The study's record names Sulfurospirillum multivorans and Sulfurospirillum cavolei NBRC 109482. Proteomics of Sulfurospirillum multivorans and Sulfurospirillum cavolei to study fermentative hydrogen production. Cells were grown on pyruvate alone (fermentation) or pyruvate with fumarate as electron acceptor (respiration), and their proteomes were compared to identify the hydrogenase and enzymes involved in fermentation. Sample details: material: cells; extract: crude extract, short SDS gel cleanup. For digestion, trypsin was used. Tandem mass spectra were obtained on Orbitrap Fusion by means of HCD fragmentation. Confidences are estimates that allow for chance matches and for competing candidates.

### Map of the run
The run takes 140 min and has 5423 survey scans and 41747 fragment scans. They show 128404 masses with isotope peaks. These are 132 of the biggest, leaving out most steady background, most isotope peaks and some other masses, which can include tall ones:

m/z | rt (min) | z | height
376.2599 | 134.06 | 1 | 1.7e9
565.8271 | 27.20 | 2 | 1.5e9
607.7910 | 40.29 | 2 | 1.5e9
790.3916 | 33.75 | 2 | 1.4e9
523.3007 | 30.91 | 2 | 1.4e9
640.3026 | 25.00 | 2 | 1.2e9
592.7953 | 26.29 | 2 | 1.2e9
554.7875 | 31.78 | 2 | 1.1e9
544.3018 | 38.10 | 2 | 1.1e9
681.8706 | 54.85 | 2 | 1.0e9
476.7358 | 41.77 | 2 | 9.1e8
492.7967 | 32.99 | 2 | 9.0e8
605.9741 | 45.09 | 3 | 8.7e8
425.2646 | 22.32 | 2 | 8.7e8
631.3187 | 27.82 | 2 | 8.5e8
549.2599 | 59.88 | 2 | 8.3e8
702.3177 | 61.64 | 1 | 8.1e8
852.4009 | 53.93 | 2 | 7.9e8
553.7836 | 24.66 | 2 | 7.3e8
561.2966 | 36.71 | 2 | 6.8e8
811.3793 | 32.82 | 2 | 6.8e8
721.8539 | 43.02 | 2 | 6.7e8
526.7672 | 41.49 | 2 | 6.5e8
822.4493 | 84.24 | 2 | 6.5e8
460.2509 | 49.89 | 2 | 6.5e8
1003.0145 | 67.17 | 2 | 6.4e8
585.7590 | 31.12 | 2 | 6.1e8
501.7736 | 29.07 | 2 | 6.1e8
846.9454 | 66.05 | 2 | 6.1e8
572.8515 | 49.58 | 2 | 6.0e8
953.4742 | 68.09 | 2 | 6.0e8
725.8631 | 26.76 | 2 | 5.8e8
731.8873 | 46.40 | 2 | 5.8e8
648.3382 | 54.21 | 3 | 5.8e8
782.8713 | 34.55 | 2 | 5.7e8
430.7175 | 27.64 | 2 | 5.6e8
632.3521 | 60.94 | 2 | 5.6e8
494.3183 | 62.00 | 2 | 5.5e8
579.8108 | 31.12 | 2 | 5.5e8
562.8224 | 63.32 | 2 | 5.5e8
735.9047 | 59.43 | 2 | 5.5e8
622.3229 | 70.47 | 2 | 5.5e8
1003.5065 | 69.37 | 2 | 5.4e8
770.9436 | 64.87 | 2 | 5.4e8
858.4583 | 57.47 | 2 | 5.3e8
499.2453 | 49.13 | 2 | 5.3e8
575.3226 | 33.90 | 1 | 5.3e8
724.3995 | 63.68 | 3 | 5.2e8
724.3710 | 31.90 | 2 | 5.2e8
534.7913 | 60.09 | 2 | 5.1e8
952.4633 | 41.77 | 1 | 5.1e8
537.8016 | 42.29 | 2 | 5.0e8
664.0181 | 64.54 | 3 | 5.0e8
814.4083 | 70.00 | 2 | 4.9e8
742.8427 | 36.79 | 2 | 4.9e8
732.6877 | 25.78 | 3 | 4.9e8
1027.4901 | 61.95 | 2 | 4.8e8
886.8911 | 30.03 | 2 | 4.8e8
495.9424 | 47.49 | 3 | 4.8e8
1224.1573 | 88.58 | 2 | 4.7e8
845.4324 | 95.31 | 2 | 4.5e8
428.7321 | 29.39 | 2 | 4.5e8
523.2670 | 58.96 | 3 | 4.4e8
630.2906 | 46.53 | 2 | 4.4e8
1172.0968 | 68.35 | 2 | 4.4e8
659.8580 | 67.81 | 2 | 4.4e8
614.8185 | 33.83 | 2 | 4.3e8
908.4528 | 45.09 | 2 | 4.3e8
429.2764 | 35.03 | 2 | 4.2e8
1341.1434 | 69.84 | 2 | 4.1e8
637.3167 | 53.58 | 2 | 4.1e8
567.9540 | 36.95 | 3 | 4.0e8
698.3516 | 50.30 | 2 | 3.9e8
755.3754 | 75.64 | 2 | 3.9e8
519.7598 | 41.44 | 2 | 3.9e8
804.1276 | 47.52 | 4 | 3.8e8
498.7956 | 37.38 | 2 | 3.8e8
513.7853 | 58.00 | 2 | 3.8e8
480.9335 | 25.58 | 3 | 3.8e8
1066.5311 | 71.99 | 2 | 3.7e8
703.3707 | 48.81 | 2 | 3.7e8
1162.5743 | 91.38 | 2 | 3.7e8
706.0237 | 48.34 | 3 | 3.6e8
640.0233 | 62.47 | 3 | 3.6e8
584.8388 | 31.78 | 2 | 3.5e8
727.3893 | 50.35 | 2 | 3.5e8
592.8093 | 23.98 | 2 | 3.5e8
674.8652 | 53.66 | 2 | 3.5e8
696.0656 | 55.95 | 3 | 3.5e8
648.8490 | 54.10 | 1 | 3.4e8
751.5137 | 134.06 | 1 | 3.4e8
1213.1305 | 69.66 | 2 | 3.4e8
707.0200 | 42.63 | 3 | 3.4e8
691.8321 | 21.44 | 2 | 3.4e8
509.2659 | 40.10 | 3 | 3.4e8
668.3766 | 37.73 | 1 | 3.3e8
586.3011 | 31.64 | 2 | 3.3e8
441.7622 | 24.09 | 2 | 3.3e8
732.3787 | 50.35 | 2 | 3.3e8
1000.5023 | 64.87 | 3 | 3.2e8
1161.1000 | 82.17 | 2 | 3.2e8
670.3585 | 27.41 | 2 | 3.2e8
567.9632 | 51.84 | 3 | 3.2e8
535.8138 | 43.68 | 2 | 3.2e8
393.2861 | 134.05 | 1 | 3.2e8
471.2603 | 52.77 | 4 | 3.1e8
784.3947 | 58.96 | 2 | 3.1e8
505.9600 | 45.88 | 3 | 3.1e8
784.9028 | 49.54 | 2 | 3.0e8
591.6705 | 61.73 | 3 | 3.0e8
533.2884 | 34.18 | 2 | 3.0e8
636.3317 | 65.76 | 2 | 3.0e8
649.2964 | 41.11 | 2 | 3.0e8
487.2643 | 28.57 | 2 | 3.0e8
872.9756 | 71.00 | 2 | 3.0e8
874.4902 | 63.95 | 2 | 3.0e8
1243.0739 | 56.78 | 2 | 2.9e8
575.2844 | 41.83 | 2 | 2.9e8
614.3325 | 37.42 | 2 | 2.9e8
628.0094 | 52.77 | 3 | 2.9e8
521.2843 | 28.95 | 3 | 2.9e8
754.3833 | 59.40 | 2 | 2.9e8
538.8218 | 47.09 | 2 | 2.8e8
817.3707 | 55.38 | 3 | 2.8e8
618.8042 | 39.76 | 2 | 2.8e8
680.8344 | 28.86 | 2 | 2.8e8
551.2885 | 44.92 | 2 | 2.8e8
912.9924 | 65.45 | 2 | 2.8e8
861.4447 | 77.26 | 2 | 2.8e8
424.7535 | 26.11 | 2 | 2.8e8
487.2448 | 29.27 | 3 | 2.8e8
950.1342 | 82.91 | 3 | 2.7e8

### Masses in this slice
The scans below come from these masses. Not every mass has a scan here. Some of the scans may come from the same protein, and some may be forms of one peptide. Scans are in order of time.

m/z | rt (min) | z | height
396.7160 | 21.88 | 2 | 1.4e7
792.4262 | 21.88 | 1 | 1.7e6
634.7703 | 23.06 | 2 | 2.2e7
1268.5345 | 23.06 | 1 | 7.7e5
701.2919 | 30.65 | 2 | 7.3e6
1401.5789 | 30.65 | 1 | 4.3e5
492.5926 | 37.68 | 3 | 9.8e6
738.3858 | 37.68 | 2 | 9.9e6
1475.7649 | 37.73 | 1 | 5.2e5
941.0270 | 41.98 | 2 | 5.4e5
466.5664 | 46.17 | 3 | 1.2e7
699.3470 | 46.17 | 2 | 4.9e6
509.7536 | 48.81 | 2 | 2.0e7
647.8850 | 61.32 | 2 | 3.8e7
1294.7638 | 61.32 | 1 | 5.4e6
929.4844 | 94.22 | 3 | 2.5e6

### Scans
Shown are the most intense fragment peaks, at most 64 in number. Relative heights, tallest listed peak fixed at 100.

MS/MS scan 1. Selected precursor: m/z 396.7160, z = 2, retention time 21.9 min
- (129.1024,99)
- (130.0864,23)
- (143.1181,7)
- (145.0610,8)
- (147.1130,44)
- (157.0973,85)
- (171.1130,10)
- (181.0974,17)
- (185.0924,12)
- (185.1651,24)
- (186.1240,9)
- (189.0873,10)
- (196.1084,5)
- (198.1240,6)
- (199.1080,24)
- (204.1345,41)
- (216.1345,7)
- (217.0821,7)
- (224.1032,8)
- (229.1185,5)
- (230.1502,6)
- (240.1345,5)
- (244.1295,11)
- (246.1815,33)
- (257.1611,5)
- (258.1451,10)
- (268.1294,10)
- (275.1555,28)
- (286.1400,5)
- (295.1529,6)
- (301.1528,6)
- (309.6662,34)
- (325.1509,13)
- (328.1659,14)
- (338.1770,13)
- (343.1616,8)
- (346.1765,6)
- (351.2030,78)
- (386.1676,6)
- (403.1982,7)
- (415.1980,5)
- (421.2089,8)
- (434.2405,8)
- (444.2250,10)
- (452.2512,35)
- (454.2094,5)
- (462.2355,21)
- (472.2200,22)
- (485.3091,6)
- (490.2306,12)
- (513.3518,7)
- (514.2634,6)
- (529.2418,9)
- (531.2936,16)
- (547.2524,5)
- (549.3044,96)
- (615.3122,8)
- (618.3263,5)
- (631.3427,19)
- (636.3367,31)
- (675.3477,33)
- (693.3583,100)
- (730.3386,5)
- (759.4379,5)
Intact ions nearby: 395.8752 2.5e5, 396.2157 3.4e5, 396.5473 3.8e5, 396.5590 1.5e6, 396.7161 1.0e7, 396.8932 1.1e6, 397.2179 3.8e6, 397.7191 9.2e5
Fragment matches: 147.1130 [y1+ +K]; 204.1345 [y2+ +G]; 351.2030 [y3+ +F]; 452.2512 [y4+ +T]; 549.3044 [y5+ +P]; 275.1555 [y5++]; 636.3367 [y6+ +S]; 693.3583 [y7+ +G]; 157.0973 [b2+ +VG]; 244.1295 [b3+ +S]; 130.0864 [y1-NH3+]; 186.1240 [y2-H2O+]; 434.2405 [y4-H2O+]; 531.2936 [y5-H2O+]; 618.3263 [y6-H2O+]; 309.6662 [y6-H2O++]; 675.3477 [y7-H2O+]; 338.1770 [y7-H2O++]; 129.1024 [a2+]; 216.1345 [a3+]; 145.0610 [internal GS]; 171.1130 [internal PT-CO]; 181.0974 [internal PT-H2O]; 185.0924 [internal SP]; 199.1080 [internal PT]; 268.1294 [internal SPT-H2O]; 286.1400 [internal SPT]; 328.1659 [internal PTF-H2O]; 343.1616 [internal GSPT]; 346.1765 [internal PTF]; 403.1982 [internal PTFG]
Shortlist:
1. VGSPTFGK, probability 0.99
Protein: dTDP-4-dehydrorhamnose 3,5-epimerase (rfbC, A0AA86AN44)

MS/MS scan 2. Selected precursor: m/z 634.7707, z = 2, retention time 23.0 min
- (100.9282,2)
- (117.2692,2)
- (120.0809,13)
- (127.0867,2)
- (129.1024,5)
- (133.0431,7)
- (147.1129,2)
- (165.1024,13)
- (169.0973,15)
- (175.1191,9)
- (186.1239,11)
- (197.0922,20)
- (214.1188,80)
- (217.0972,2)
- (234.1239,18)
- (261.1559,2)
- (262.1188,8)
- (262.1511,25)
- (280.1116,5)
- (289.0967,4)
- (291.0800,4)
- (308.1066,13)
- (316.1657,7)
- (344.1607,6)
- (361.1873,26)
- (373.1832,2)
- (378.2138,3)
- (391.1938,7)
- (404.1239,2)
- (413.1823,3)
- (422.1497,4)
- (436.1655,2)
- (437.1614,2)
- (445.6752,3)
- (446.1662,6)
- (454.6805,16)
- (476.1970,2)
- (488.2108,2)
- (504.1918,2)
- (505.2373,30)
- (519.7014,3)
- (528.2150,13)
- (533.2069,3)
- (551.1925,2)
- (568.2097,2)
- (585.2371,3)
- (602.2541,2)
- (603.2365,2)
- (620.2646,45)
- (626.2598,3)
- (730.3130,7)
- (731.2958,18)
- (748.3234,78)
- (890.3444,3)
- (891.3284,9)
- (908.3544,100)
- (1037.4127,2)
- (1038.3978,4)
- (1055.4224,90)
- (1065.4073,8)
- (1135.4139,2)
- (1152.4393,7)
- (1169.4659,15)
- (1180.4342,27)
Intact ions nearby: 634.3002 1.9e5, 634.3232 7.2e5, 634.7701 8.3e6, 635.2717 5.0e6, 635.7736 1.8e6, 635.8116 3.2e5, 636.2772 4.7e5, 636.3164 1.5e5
Fragment matches: 175.1191 [y1+ +R]; 262.1511 [y2+ +S]; 391.1938 [y3+ +E]; 505.2373 [y4+ +N]; 620.2646 [y5+ +D]; 748.3234 [y6+ +Q]; 908.3544 [y7+ +C[Carbamidomethyl]]; 454.6805 [y7++]; 1055.4224 [y8+ +F]; 528.2150 [y8++]; 1169.4659 [y9+ +N]; 585.2371 [y9++]; 214.1188 [b2+ +VN]; 361.1873 [b3+ +F]; 373.1832 [y3-H2O+]; 488.2108 [y4-NH3+]; 602.2541 [y5-H2O+]; 603.2365 [y5-NH3+]; 730.3130 [y6-H2O+]; 731.2958 [y6-NH3+]; 890.3444 [y7-H2O+]; 891.3284 [y7-NH3+]; 445.6752 [y7-H2O++]; 446.1662 [y7-NH3++]; 1037.4127 [y8-H2O+]; 1038.3978 [y8-NH3+]; 519.7014 [y8-NH3++]; 1152.4393 [y9-NH3+]; 197.0922 [b2-NH3+]; 344.1607 [b3-NH3+]; 504.1918 [b4-NH3+]; 186.1239 [a2+]; 626.2598 [prec-NH3++]; 234.1239 [internal NF-CO]; 262.1188 [internal NF]; 280.1116 [internal FC[Carbamidomethyl]-CO]; 289.0967 [internal C[Carbamidomethyl]Q]; 308.1066 [internal FC[Carbamidomethyl]]; 404.1239 [internal C[Carbamidomethyl]QD]; 422.1497 [internal NFC[Carbamidomethyl]]; 436.1655 [internal FC[Carbamidomethyl]Q]; 551.1925 [internal FC[Carbamidomethyl]QD]; 120.0809 [imm F]; 133.0431 [imm C(cam)]
Shortlist:
1. VNFC[Carbamidomethyl]QDNESR, probability 0.99
Protein: dTDP-4-dehydrorhamnose 3,5-epimerase (rfbC, A0AA86AN44)

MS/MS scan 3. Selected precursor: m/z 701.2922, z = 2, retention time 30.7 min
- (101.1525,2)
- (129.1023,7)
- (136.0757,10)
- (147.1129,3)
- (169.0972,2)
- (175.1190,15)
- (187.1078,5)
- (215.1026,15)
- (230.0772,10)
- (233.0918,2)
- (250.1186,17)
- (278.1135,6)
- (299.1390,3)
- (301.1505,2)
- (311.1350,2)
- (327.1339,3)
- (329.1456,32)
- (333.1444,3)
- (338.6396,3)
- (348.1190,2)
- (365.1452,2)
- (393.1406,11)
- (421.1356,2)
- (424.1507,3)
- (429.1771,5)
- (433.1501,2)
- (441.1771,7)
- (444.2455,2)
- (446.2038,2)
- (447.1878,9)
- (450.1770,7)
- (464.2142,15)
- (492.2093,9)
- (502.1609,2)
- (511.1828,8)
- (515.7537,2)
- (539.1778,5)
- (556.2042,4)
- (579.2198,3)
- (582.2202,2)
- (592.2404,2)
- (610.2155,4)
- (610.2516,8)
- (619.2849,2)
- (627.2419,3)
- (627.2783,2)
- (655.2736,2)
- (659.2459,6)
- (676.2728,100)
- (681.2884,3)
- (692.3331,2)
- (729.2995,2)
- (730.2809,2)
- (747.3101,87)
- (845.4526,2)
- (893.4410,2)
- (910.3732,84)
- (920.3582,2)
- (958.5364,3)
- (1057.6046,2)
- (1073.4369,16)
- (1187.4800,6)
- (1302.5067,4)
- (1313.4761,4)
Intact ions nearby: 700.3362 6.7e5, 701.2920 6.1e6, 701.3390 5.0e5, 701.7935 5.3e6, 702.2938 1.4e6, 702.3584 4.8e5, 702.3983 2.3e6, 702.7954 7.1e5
Fragment matches: 175.1190 [y1+ +R]; 450.1770 [y3+ +C[Carbamidomethyl]D]; 579.2198 [y4+ +E]; 676.2728 [y5+ +P]; 338.6396 [y5++]; 747.3101 [y6+ +A]; 910.3732 [y7+ +Y]; 1073.4369 [y8+ +Y]; 1187.4800 [y9+ +N]; 1302.5067 [y10+ +D]; 215.1026 [b2+ +VD]; 329.1456 [b3+ +N]; 492.2093 [b4+ +Y]; 655.2736 [b5+ +Y]; 433.1501 [y3-NH3+]; 659.2459 [y5-NH3+]; 729.2995 [y6-H2O+]; 730.2809 [y6-NH3+]; 311.1350 [b3-H2O+]; 187.1078 [a2+]; 301.1505 [a3+]; 464.2142 [a4+]; 627.2783 [a5+]; 169.0972 [internal AP]; 230.0772 [internal DN]; 250.1186 [internal NY-CO]; 278.1135 [internal NY]; 299.1390 [internal YY-CO]; 327.1339 [internal YY]; 393.1406 [internal DNY]; 441.1771 [internal NYY]; 502.1609 [internal PEC[Carbamidomethyl]D]; 556.2042 [internal DNYY]; 136.0757 [imm Y]
Shortlist:
1. VDNYYAPEC[Carbamidomethyl]DR, probability 0.99
Protein: dTDP-4-dehydrorhamnose 3,5-epimerase (rfbC, A0AA86AN44)

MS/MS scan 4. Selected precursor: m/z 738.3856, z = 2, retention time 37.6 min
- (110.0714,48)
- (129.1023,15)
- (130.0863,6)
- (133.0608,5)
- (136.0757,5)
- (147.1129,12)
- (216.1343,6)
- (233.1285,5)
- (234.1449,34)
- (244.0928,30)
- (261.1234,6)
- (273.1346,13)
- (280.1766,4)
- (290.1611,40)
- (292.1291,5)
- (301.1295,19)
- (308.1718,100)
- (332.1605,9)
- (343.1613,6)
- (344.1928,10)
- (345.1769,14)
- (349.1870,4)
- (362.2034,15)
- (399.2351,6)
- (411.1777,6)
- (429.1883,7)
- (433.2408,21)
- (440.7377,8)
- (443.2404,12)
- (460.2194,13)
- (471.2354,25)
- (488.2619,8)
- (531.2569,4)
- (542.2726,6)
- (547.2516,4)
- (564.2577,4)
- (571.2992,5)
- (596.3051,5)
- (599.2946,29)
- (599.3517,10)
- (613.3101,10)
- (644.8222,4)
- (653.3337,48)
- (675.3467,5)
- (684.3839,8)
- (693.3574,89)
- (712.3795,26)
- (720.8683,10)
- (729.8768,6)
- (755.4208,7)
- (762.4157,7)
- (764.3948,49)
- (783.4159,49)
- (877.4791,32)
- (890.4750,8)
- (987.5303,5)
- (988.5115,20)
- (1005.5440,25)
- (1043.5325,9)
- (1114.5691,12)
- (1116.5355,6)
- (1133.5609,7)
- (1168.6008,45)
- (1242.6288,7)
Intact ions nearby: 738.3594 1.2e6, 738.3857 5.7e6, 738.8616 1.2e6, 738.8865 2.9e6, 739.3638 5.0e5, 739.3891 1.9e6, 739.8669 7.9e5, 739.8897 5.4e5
Fragment matches: 147.1129 [y1+ +K]; 234.1449 [y2+ +S]; 362.2034 [y3+ +Q]; 433.2408 [y4+ +A]; 596.3051 [y5+ +Y]; 693.3574 [y6+ +P]; 764.3948 [y7+ +A]; 877.4791 [y8+ +L]; 1005.5440 [y9+ +Q]; 1168.6008 [y10+ +Y]; 653.3337 [y11++ +H]; 308.1718 [b3+ +GLH]; 471.2354 [b4+ +Y]; 599.2946 [b5+ +Q]; 712.3795 [b6+ +L]; 783.4159 [b7+ +A]; 440.7377 [b8++ +P]; 1043.5325 [b9+ +Y]; 1114.5691 [b10+ +A]; 1242.6288 [b11+ +Q]; 129.1023 [y1-H2O+]; 130.0863 [y1-NH3+]; 216.1343 [y2-H2O+]; 344.1928 [y3-H2O+]; 345.1769 [y3-NH3+]; 675.3467 [y6-H2O+]; 987.5303 [y9-H2O+]; 988.5115 [y9-NH3+]; 644.8222 [y11-NH3++]; 290.1611 [b3-H2O+]; 613.3101 [b11-NH3++]; 280.1766 [a3+]; 443.2404 [a4+]; 571.2992 [a5+]; 684.3839 [a6+]; 755.4208 [a7+]; 729.8768 [prec-NH3++]; 233.1285 [internal PY-CO]; 261.1234 [internal PY]; 273.1346 [internal HY-CO]; 292.1291 [internal YQ]; 301.1295 [internal HY]; 332.1605 [internal APY]; 429.1883 [internal HYQ]; 460.2194 [internal PYAQ]; 542.2726 [internal LHYQ]; 547.2516 [internal PYAQS]; 110.0714 [imm H]; 136.0757 [imm Y]
Shortlist:
1. GLHYQLAPYAQSK, probability 0.99
Protein: dTDP-4-dehydrorhamnose 3,5-epimerase (rfbC, A0AA86AN44)

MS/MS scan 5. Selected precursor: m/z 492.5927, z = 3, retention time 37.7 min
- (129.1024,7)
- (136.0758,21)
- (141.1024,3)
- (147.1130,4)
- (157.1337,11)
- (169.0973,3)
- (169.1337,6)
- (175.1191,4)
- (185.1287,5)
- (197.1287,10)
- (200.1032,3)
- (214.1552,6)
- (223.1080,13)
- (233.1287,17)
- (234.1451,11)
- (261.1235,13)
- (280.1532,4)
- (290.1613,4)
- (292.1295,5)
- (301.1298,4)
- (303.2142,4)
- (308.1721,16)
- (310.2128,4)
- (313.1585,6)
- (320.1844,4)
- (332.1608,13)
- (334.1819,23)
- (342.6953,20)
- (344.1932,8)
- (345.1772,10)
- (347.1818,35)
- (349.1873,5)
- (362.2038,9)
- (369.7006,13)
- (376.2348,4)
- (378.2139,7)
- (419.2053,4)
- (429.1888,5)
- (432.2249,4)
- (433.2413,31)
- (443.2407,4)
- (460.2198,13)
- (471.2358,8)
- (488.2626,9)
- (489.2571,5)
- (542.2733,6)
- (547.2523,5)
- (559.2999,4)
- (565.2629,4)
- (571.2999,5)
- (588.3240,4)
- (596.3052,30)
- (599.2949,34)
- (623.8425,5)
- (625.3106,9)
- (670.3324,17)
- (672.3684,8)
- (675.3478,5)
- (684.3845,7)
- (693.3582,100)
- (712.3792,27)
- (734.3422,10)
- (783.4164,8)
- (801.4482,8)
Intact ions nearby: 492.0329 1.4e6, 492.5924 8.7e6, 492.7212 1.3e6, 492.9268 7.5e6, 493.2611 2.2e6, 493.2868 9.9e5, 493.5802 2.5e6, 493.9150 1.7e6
The same neutral mass as scan 4, in a different charge state and at about the same time. Recurring here: that scan's b6+, b7+, y1+, y2+, y3+, y4+, y5+ and y6+.
Fragment matches: 147.1130 [y1+ +K]; 234.1451 [y2+ +S]; 362.2038 [y3+ +Q]; 433.2413 [y4+ +A]; 596.3052 [y5+ +Y]; 693.3582 [y6+ +P]; 347.1818 [y6++]; 308.1721 [b3+ +GLH]; 471.2358 [b4+ +Y]; 599.2949 [b5+ +Q]; 712.3792 [b6+ +L]; 783.4164 [b7+ +A]; 129.1024 [y1-H2O+]; 344.1932 [y3-H2O+]; 345.1772 [y3-NH3+]; 675.3478 [y6-H2O+]; 290.1613 [b3-H2O+]; 432.2249 [b8-NH3++]; 443.2407 [a4+]; 571.2999 [a5+]; 684.3845 [a6+]; 141.1024 [internal AP-CO]; 157.1337 [internal LA-CO]; 169.0973 [internal AP]; 185.1287 [internal LA]; 200.1032 [internal AQ]; 233.1287 [internal PY-CO]; 261.1235 [internal PY]; 292.1295 [internal YQ]; 301.1298 [internal HY]; 332.1608 [internal APY]; 429.1888 [internal HYQ]; 460.2198 [internal PYAQ]; 542.2733 [internal LHYQ]; 547.2523 [internal PYAQS]; 136.0758 [imm Y]
Shortlist:
1. GLHYQLAPYAQSK, probability 0.99
Protein: dTDP-4-dehydrorhamnose 3,5-epimerase (rfbC, A0AA86AN44)

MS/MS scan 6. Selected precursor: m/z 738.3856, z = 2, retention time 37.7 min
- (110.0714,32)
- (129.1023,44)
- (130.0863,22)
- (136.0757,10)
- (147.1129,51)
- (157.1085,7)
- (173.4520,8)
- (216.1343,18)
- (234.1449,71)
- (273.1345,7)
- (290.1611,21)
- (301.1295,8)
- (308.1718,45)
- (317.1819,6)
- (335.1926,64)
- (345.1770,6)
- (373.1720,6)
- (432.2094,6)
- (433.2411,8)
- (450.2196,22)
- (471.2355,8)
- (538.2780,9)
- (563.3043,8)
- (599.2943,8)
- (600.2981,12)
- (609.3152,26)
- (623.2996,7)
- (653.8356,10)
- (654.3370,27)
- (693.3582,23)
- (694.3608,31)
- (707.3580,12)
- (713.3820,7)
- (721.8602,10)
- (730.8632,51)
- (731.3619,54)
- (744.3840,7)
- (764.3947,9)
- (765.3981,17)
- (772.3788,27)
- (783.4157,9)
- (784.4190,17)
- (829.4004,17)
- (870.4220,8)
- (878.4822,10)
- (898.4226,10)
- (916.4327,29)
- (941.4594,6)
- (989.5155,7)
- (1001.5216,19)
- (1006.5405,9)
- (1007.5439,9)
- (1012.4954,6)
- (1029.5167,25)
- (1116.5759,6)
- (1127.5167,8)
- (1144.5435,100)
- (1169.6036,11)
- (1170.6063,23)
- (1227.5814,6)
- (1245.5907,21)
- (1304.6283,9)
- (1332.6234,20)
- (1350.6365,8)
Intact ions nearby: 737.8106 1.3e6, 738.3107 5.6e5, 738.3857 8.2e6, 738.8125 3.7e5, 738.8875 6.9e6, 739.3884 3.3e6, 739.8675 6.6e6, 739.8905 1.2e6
The same precursor as scan 4 and at about the same time. The peaks in common include that scan's b4+, b5+, b7+, y1+, y2+, y4+, y6+ and y7+.
Fragment matches: 147.1129 [y1+ +K]; 234.1449 [y2+ +S]; 433.2411 [y4+ +AQ]; 693.3582 [y6+ +PY]; 764.3947 [y7+ +A]; 308.1718 [b3+ +GLH]; 471.2355 [b4+ +Y]; 599.2943 [b5+ +Q]; 783.4157 [b7+ +LA]; 129.1023 [y1-H2O+]; 130.0863 [y1-NH3+]; 216.1343 [y2-H2O+]; 345.1770 [y3-NH3+]; 290.1611 [b3-H2O+]; 765.3981 [b7-H2O+]; 110.0714 [imm H]; 136.0757 [imm Y]
Shortlist:
1. GLHYQLAPYAQSK, probability 0.99
Protein: dTDP-4-dehydrorhamnose 3,5-epimerase (rfbC, A0AA86AN44)

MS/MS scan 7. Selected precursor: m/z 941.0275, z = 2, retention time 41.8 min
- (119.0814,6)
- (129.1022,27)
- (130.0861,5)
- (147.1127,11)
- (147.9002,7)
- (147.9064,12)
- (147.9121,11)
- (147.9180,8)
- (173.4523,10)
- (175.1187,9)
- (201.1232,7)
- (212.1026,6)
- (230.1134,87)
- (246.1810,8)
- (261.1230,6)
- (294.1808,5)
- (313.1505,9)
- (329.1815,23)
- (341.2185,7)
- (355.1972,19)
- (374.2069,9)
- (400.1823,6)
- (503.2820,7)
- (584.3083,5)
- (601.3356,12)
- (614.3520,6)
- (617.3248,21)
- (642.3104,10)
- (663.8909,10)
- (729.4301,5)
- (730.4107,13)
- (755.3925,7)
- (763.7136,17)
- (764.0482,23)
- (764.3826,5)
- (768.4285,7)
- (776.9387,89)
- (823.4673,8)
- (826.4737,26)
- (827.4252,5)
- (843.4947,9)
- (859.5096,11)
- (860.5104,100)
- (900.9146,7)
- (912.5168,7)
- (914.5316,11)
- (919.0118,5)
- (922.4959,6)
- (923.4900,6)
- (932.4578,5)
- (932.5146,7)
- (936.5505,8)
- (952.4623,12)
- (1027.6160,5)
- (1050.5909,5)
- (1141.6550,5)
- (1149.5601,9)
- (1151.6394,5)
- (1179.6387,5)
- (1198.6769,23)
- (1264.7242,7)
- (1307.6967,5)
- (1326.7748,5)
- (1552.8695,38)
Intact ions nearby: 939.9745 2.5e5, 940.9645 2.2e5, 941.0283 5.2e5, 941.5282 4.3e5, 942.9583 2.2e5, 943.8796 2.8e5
Fragment matches: 147.1127 [y1+ +K]; 246.1810 [y2+ +V]; 503.2820 [y4+ +EQ]; 617.3248 [y5+ +N]; 730.4107 [y6+ +I]; 843.4947 [y7+ +L]; 914.5316 [y8+ +A]; 1027.6160 [y9+ +L]; 1141.6550 [y10+ +N]; 1198.6769 [y11+ +G]; 1326.7748 [y12+ +K]; 663.8909 [y12++]; 1552.8695 [y14+ +PE]; 776.9387 [y14++]; 826.4737 [y15++ +V]; 230.1134 [b2+ +TQ]; 329.1815 [b3+ +V]; 1151.6394 [b11+]; 1264.7242 [b12+ +I]; 129.1022 [y1-H2O+]; 130.0861 [y1-NH3+]; 768.4285 [y14-NH3++]; 212.1026 [b2-H2O+]; 932.5146 [prec-NH3++]; 341.2185 [internal LIN]; 355.1972 [internal PEK]
Shortlist:
1. TQVPEKGNLALINEQVK, probability 0.99
Protein: Nitrite reductase cytochrome c biogenesis protein NrfJ (nrfJ, A0AA86AKE7)

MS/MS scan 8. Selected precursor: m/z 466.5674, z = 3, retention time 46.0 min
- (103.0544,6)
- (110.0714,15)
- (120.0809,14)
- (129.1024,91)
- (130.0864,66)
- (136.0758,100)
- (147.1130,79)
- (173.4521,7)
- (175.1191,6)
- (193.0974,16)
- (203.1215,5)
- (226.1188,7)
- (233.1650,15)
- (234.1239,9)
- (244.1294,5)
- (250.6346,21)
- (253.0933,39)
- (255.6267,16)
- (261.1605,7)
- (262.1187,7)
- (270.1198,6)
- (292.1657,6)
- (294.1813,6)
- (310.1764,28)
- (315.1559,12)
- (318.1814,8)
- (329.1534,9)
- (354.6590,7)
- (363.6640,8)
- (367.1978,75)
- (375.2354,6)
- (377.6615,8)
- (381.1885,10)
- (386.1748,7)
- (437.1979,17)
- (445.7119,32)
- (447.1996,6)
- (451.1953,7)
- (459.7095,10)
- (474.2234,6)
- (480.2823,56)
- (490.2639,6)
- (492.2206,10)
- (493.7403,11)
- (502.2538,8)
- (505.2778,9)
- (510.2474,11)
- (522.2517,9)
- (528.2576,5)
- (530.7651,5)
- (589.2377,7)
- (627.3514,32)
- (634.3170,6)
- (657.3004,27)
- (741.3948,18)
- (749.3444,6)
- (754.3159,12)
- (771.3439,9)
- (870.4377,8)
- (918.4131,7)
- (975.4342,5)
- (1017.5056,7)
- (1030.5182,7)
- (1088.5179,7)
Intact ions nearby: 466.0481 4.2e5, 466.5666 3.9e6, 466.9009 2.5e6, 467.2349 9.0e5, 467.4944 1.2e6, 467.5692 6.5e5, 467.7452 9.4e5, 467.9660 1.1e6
Fragment matches: 147.1130 [y1+ +K]; 310.1764 [y2+ +Y]; 367.1978 [y3+ +G]; 480.2823 [y4+ +L]; 627.3514 [y5+ +F]; 741.3948 [y6+ +N]; 870.4377 [y7+ +E]; 1017.5056 [y8+ +F]; 253.0933 [b2+ +HD]; 381.1885 [b3+ +K]; 528.2576 [b4+ +F]; 657.3004 [b5+ +E]; 329.1534 [b5++]; 771.3439 [b6+ +N]; 386.1748 [b6++]; 918.4131 [b7+ +F]; 459.7095 [b7++]; 1088.5179 [b9+ +LG]; 129.1024 [y1-H2O+]; 130.0864 [y1-NH3+]; 292.1657 [y2-H2O+]; 510.2474 [b4-H2O+]; 255.6267 [b4-H2O++]; 754.3159 [b6-NH3+]; 377.6615 [b6-NH3++]; 451.1953 [b7-NH3++]; 233.1650 [internal FL-CO]; 234.1239 [internal NF-CO]; 244.1294 [internal DK]; 261.1605 [internal FL]; 262.1187 [internal NF]; 318.1814 [internal FLG]; 110.0714 [imm H]; 120.0809 [imm F]; 136.0758 [imm Y]
Shortlist:
1. HDKFENFLGYK, probability 0.99
Protein: dTDP-4-dehydrorhamnose 3,5-epimerase (rfbC, A0AA86AN44)

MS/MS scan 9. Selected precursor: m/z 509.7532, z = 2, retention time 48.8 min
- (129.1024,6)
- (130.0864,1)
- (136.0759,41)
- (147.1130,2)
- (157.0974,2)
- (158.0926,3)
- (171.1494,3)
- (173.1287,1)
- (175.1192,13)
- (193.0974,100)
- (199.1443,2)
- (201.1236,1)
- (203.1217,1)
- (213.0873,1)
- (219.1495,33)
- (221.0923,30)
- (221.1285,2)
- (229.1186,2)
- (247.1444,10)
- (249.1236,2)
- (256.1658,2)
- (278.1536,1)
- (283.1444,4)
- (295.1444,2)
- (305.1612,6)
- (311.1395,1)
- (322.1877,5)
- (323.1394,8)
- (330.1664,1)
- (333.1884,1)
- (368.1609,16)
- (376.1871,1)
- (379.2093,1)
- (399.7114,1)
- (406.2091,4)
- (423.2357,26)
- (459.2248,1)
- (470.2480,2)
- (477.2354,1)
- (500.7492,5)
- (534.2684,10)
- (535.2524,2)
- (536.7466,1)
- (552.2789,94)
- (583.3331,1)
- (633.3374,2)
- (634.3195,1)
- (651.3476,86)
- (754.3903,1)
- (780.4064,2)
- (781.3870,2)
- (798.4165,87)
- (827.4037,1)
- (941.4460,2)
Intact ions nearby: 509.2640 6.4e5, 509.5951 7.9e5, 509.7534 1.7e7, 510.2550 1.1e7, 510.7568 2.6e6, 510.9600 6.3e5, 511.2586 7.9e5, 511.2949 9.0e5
Fragment matches: 175.1192 [y1+ +R]; 322.1877 [y2+ +F]; 423.2357 [y3+ +T]; 552.2789 [y4+ +E]; 651.3476 [y5+ +V]; 798.4165 [y6+ +F]; 399.7114 [y6++]; 221.0923 [b2+ +GY]; 368.1609 [b3+ +F]; 158.0926 [y1-NH3+]; 305.1612 [y2-NH3+]; 406.2091 [y3-NH3+]; 534.2684 [y4-H2O+]; 535.2524 [y4-NH3+]; 633.3374 [y5-H2O+]; 634.3195 [y5-NH3+]; 780.4064 [y6-H2O+]; 781.3870 [y6-NH3+]; 193.0974 [a2+]; 500.7492 [prec-H2O++]; 201.1236 [internal VE-CO]; 219.1495 [internal FV-CO]; 221.1285 [internal TF-CO]; 229.1186 [internal VE]; 247.1444 [internal FV]; 249.1236 [internal TF]; 283.1444 [internal YF-CO]; 311.1395 [internal YF]; 330.1664 [internal VET]; 376.1871 [internal FVE]; 477.2354 [internal FVET]; 136.0759 [imm Y]
Shortlist:
1. GYFVETFR, probability 0.99
Protein: dTDP-4-dehydrorhamnose 3,5-epimerase (rfbC, A0AA86AN44)

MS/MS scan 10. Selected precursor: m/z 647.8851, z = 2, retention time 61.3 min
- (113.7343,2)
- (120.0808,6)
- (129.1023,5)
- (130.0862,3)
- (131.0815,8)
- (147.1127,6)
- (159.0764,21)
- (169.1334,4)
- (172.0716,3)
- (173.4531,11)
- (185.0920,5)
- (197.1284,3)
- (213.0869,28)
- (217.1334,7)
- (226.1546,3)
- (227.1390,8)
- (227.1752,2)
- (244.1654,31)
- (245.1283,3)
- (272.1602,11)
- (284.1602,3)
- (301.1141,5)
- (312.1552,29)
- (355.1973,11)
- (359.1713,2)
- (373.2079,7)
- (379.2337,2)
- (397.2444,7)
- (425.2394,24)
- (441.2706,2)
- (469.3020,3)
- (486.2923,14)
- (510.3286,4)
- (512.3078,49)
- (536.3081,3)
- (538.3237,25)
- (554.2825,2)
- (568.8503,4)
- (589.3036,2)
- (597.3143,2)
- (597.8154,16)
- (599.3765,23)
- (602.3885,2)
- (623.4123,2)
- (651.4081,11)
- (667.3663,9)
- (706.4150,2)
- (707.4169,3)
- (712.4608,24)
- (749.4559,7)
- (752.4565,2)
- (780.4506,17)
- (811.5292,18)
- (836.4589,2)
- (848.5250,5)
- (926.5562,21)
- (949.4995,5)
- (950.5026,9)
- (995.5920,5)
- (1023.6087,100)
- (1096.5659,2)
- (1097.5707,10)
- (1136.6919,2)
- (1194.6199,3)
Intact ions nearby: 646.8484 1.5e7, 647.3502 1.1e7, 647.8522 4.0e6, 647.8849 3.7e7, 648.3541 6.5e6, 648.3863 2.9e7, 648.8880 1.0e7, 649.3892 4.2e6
Fragment matches: 147.1127 [y1+ +K]; 244.1654 [y2+ +P]; 373.2079 [y3+ +E]; 486.2923 [y4+ +I]; 599.3765 [y5+ +I]; 712.4608 [y6+ +I]; 811.5292 [y7+ +V]; 926.5562 [y8+ +D]; 1023.6087 [y9+ +P]; 512.3078 [y9++]; 1136.6919 [y10+ +I]; 568.8503 [y10++]; 159.0764 [b2+ +SA]; 272.1602 [b3+ +I]; 129.1023 [y1-H2O+]; 130.0862 [y1-NH3+]; 226.1546 [y2-H2O+]; 227.1390 [y2-NH3+]; 355.1973 [y3-H2O+]; 131.0815 [a2+]; 185.0920 [internal PD-CO]; 213.0869 [internal PD]; 227.1752 [internal II]; 312.1552 [internal PDV]; 425.2394 [internal IPDV]; 441.2706 [internal DVII]; 469.3020 [internal IIIE]; 538.3237 [internal PDVII]; 651.4081 [internal PDVIII]
Shortlist:
1. SAIPDVIIIEPK, probability 0.99
Protein: dTDP-4-dehydrorhamnose 3,5-epimerase (rfbC, A0AA86AN44)
Probably mixed in: VPFNEAVEFIK [z=2] - 197.1284 [b2+]; 536.3081 [y4+]; 706.4150 [y6+]; 949.4995 [y8+]; 1096.5659 [y9+]

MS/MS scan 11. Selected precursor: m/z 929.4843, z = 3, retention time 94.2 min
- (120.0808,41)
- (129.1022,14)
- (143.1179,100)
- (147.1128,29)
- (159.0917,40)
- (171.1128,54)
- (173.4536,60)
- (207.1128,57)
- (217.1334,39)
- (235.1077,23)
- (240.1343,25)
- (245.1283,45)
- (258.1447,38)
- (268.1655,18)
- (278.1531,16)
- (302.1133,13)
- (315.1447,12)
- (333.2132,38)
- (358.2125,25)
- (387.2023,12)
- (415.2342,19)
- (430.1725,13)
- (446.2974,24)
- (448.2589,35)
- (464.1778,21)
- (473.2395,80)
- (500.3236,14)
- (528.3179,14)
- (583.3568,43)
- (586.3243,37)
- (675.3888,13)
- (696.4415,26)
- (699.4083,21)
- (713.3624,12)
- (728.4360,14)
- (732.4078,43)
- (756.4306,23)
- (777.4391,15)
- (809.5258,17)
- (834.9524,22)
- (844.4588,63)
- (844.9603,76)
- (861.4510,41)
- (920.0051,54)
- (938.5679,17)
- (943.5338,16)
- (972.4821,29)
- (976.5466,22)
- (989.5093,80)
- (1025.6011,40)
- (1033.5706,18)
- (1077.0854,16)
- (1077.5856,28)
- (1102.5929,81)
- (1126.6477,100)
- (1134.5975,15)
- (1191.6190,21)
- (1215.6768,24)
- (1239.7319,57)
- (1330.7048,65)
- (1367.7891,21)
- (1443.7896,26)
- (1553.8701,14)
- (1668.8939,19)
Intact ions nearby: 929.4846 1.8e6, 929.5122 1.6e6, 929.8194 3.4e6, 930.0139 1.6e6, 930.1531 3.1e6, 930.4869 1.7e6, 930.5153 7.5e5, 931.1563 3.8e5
Fragment matches: 147.1128 [y1+ +K]; 333.2132 [y3+ +SV]; 446.2974 [y4+ +L]; 583.3568 [y5+ +H]; 696.4415 [y6+ +L]; 809.5258 [y7+ +L]; 938.5679 [y8+ +E]; 1025.6011 [y9+ +S]; 1126.6477 [y10+ +T]; 1239.7319 [y11+ +I]; 1367.7891 [y12+ +Q]; 1553.8701 [y13+ +W]; 777.4391 [y13++]; 1668.8939 [y14+ +D]; 834.9524 [y14++]; 920.0051 [y16++ +GI]; 976.5466 [y17++ +L]; 1033.5706 [y18++ +N]; 1077.0854 [y19++ +S]; 1134.5975 [y20++ +D]; 1191.6190 [y21++ +N]; 171.1128 [b2+ +GI]; 258.1447 [b3+ +S]; 129.1022 [y1-H2O+]; 675.3888 [y12-H2O++]; 240.1343 [b3-H2O+]; 387.2023 [b4-H2O+]; 143.1179 [a2+]; 207.1128 [internal SF-CO]; 235.1077 [internal SF]; 302.1133 [internal DW]; 315.1447 [internal WQ]; 430.1725 [internal DWQ]; 464.1778 [internal SFND]; 120.0808 [imm F]; 159.0917 [imm W]; 1077.5856 [y19++ M+1]
Shortlist:
1. GISFNDSNLGIDWQITSELLHLSVK, probability 0.99
Protein: dTDP-4-dehydrorhamnose 3,5-epimerase (rfbC, A0AA86AN44)

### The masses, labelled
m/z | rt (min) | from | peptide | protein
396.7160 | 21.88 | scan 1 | VGSPTFGK | rfbC
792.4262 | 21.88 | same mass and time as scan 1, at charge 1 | VGSPTFGK | rfbC
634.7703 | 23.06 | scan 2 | VNFC[Carbamidomethyl]QDNESR | rfbC
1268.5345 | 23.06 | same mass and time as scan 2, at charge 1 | VNFC[Carbamidomethyl]QDNESR | rfbC
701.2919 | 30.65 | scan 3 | VDNYYAPEC[Carbamidomethyl]DR | rfbC
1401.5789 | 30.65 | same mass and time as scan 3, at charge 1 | VDNYYAPEC[Carbamidomethyl]DR | rfbC
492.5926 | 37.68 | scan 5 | GLHYQLAPYAQSK | rfbC
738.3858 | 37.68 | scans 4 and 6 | GLHYQLAPYAQSK | rfbC
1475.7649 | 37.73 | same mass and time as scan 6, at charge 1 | GLHYQLAPYAQSK | rfbC
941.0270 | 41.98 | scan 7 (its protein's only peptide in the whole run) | TQVPEKGNLALINEQVK | nrfJ (rests on one peptide)
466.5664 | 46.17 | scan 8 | HDKFENFLGYK | rfbC
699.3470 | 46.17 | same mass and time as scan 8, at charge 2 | HDKFENFLGYK | rfbC
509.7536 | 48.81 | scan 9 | GYFVETFR | rfbC
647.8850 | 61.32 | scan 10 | SAIPDVIIIEPK | rfbC
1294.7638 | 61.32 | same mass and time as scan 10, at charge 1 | SAIPDVIIIEPK | rfbC
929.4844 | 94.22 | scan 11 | GISFNDSNLGIDWQITSELLHLSVK | rfbC

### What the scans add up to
- Scans 1, 2, 3, 4, 5, 6, 8, 9, 10 and 11: 8 peptides of dTDP-4-dehydrorhamnose 3,5-epimerase (rfbC, A0AA86AN44). These scans cover residues 6-17, 24-52, 60-72, 90-97 and 134-169 of its 191 residues.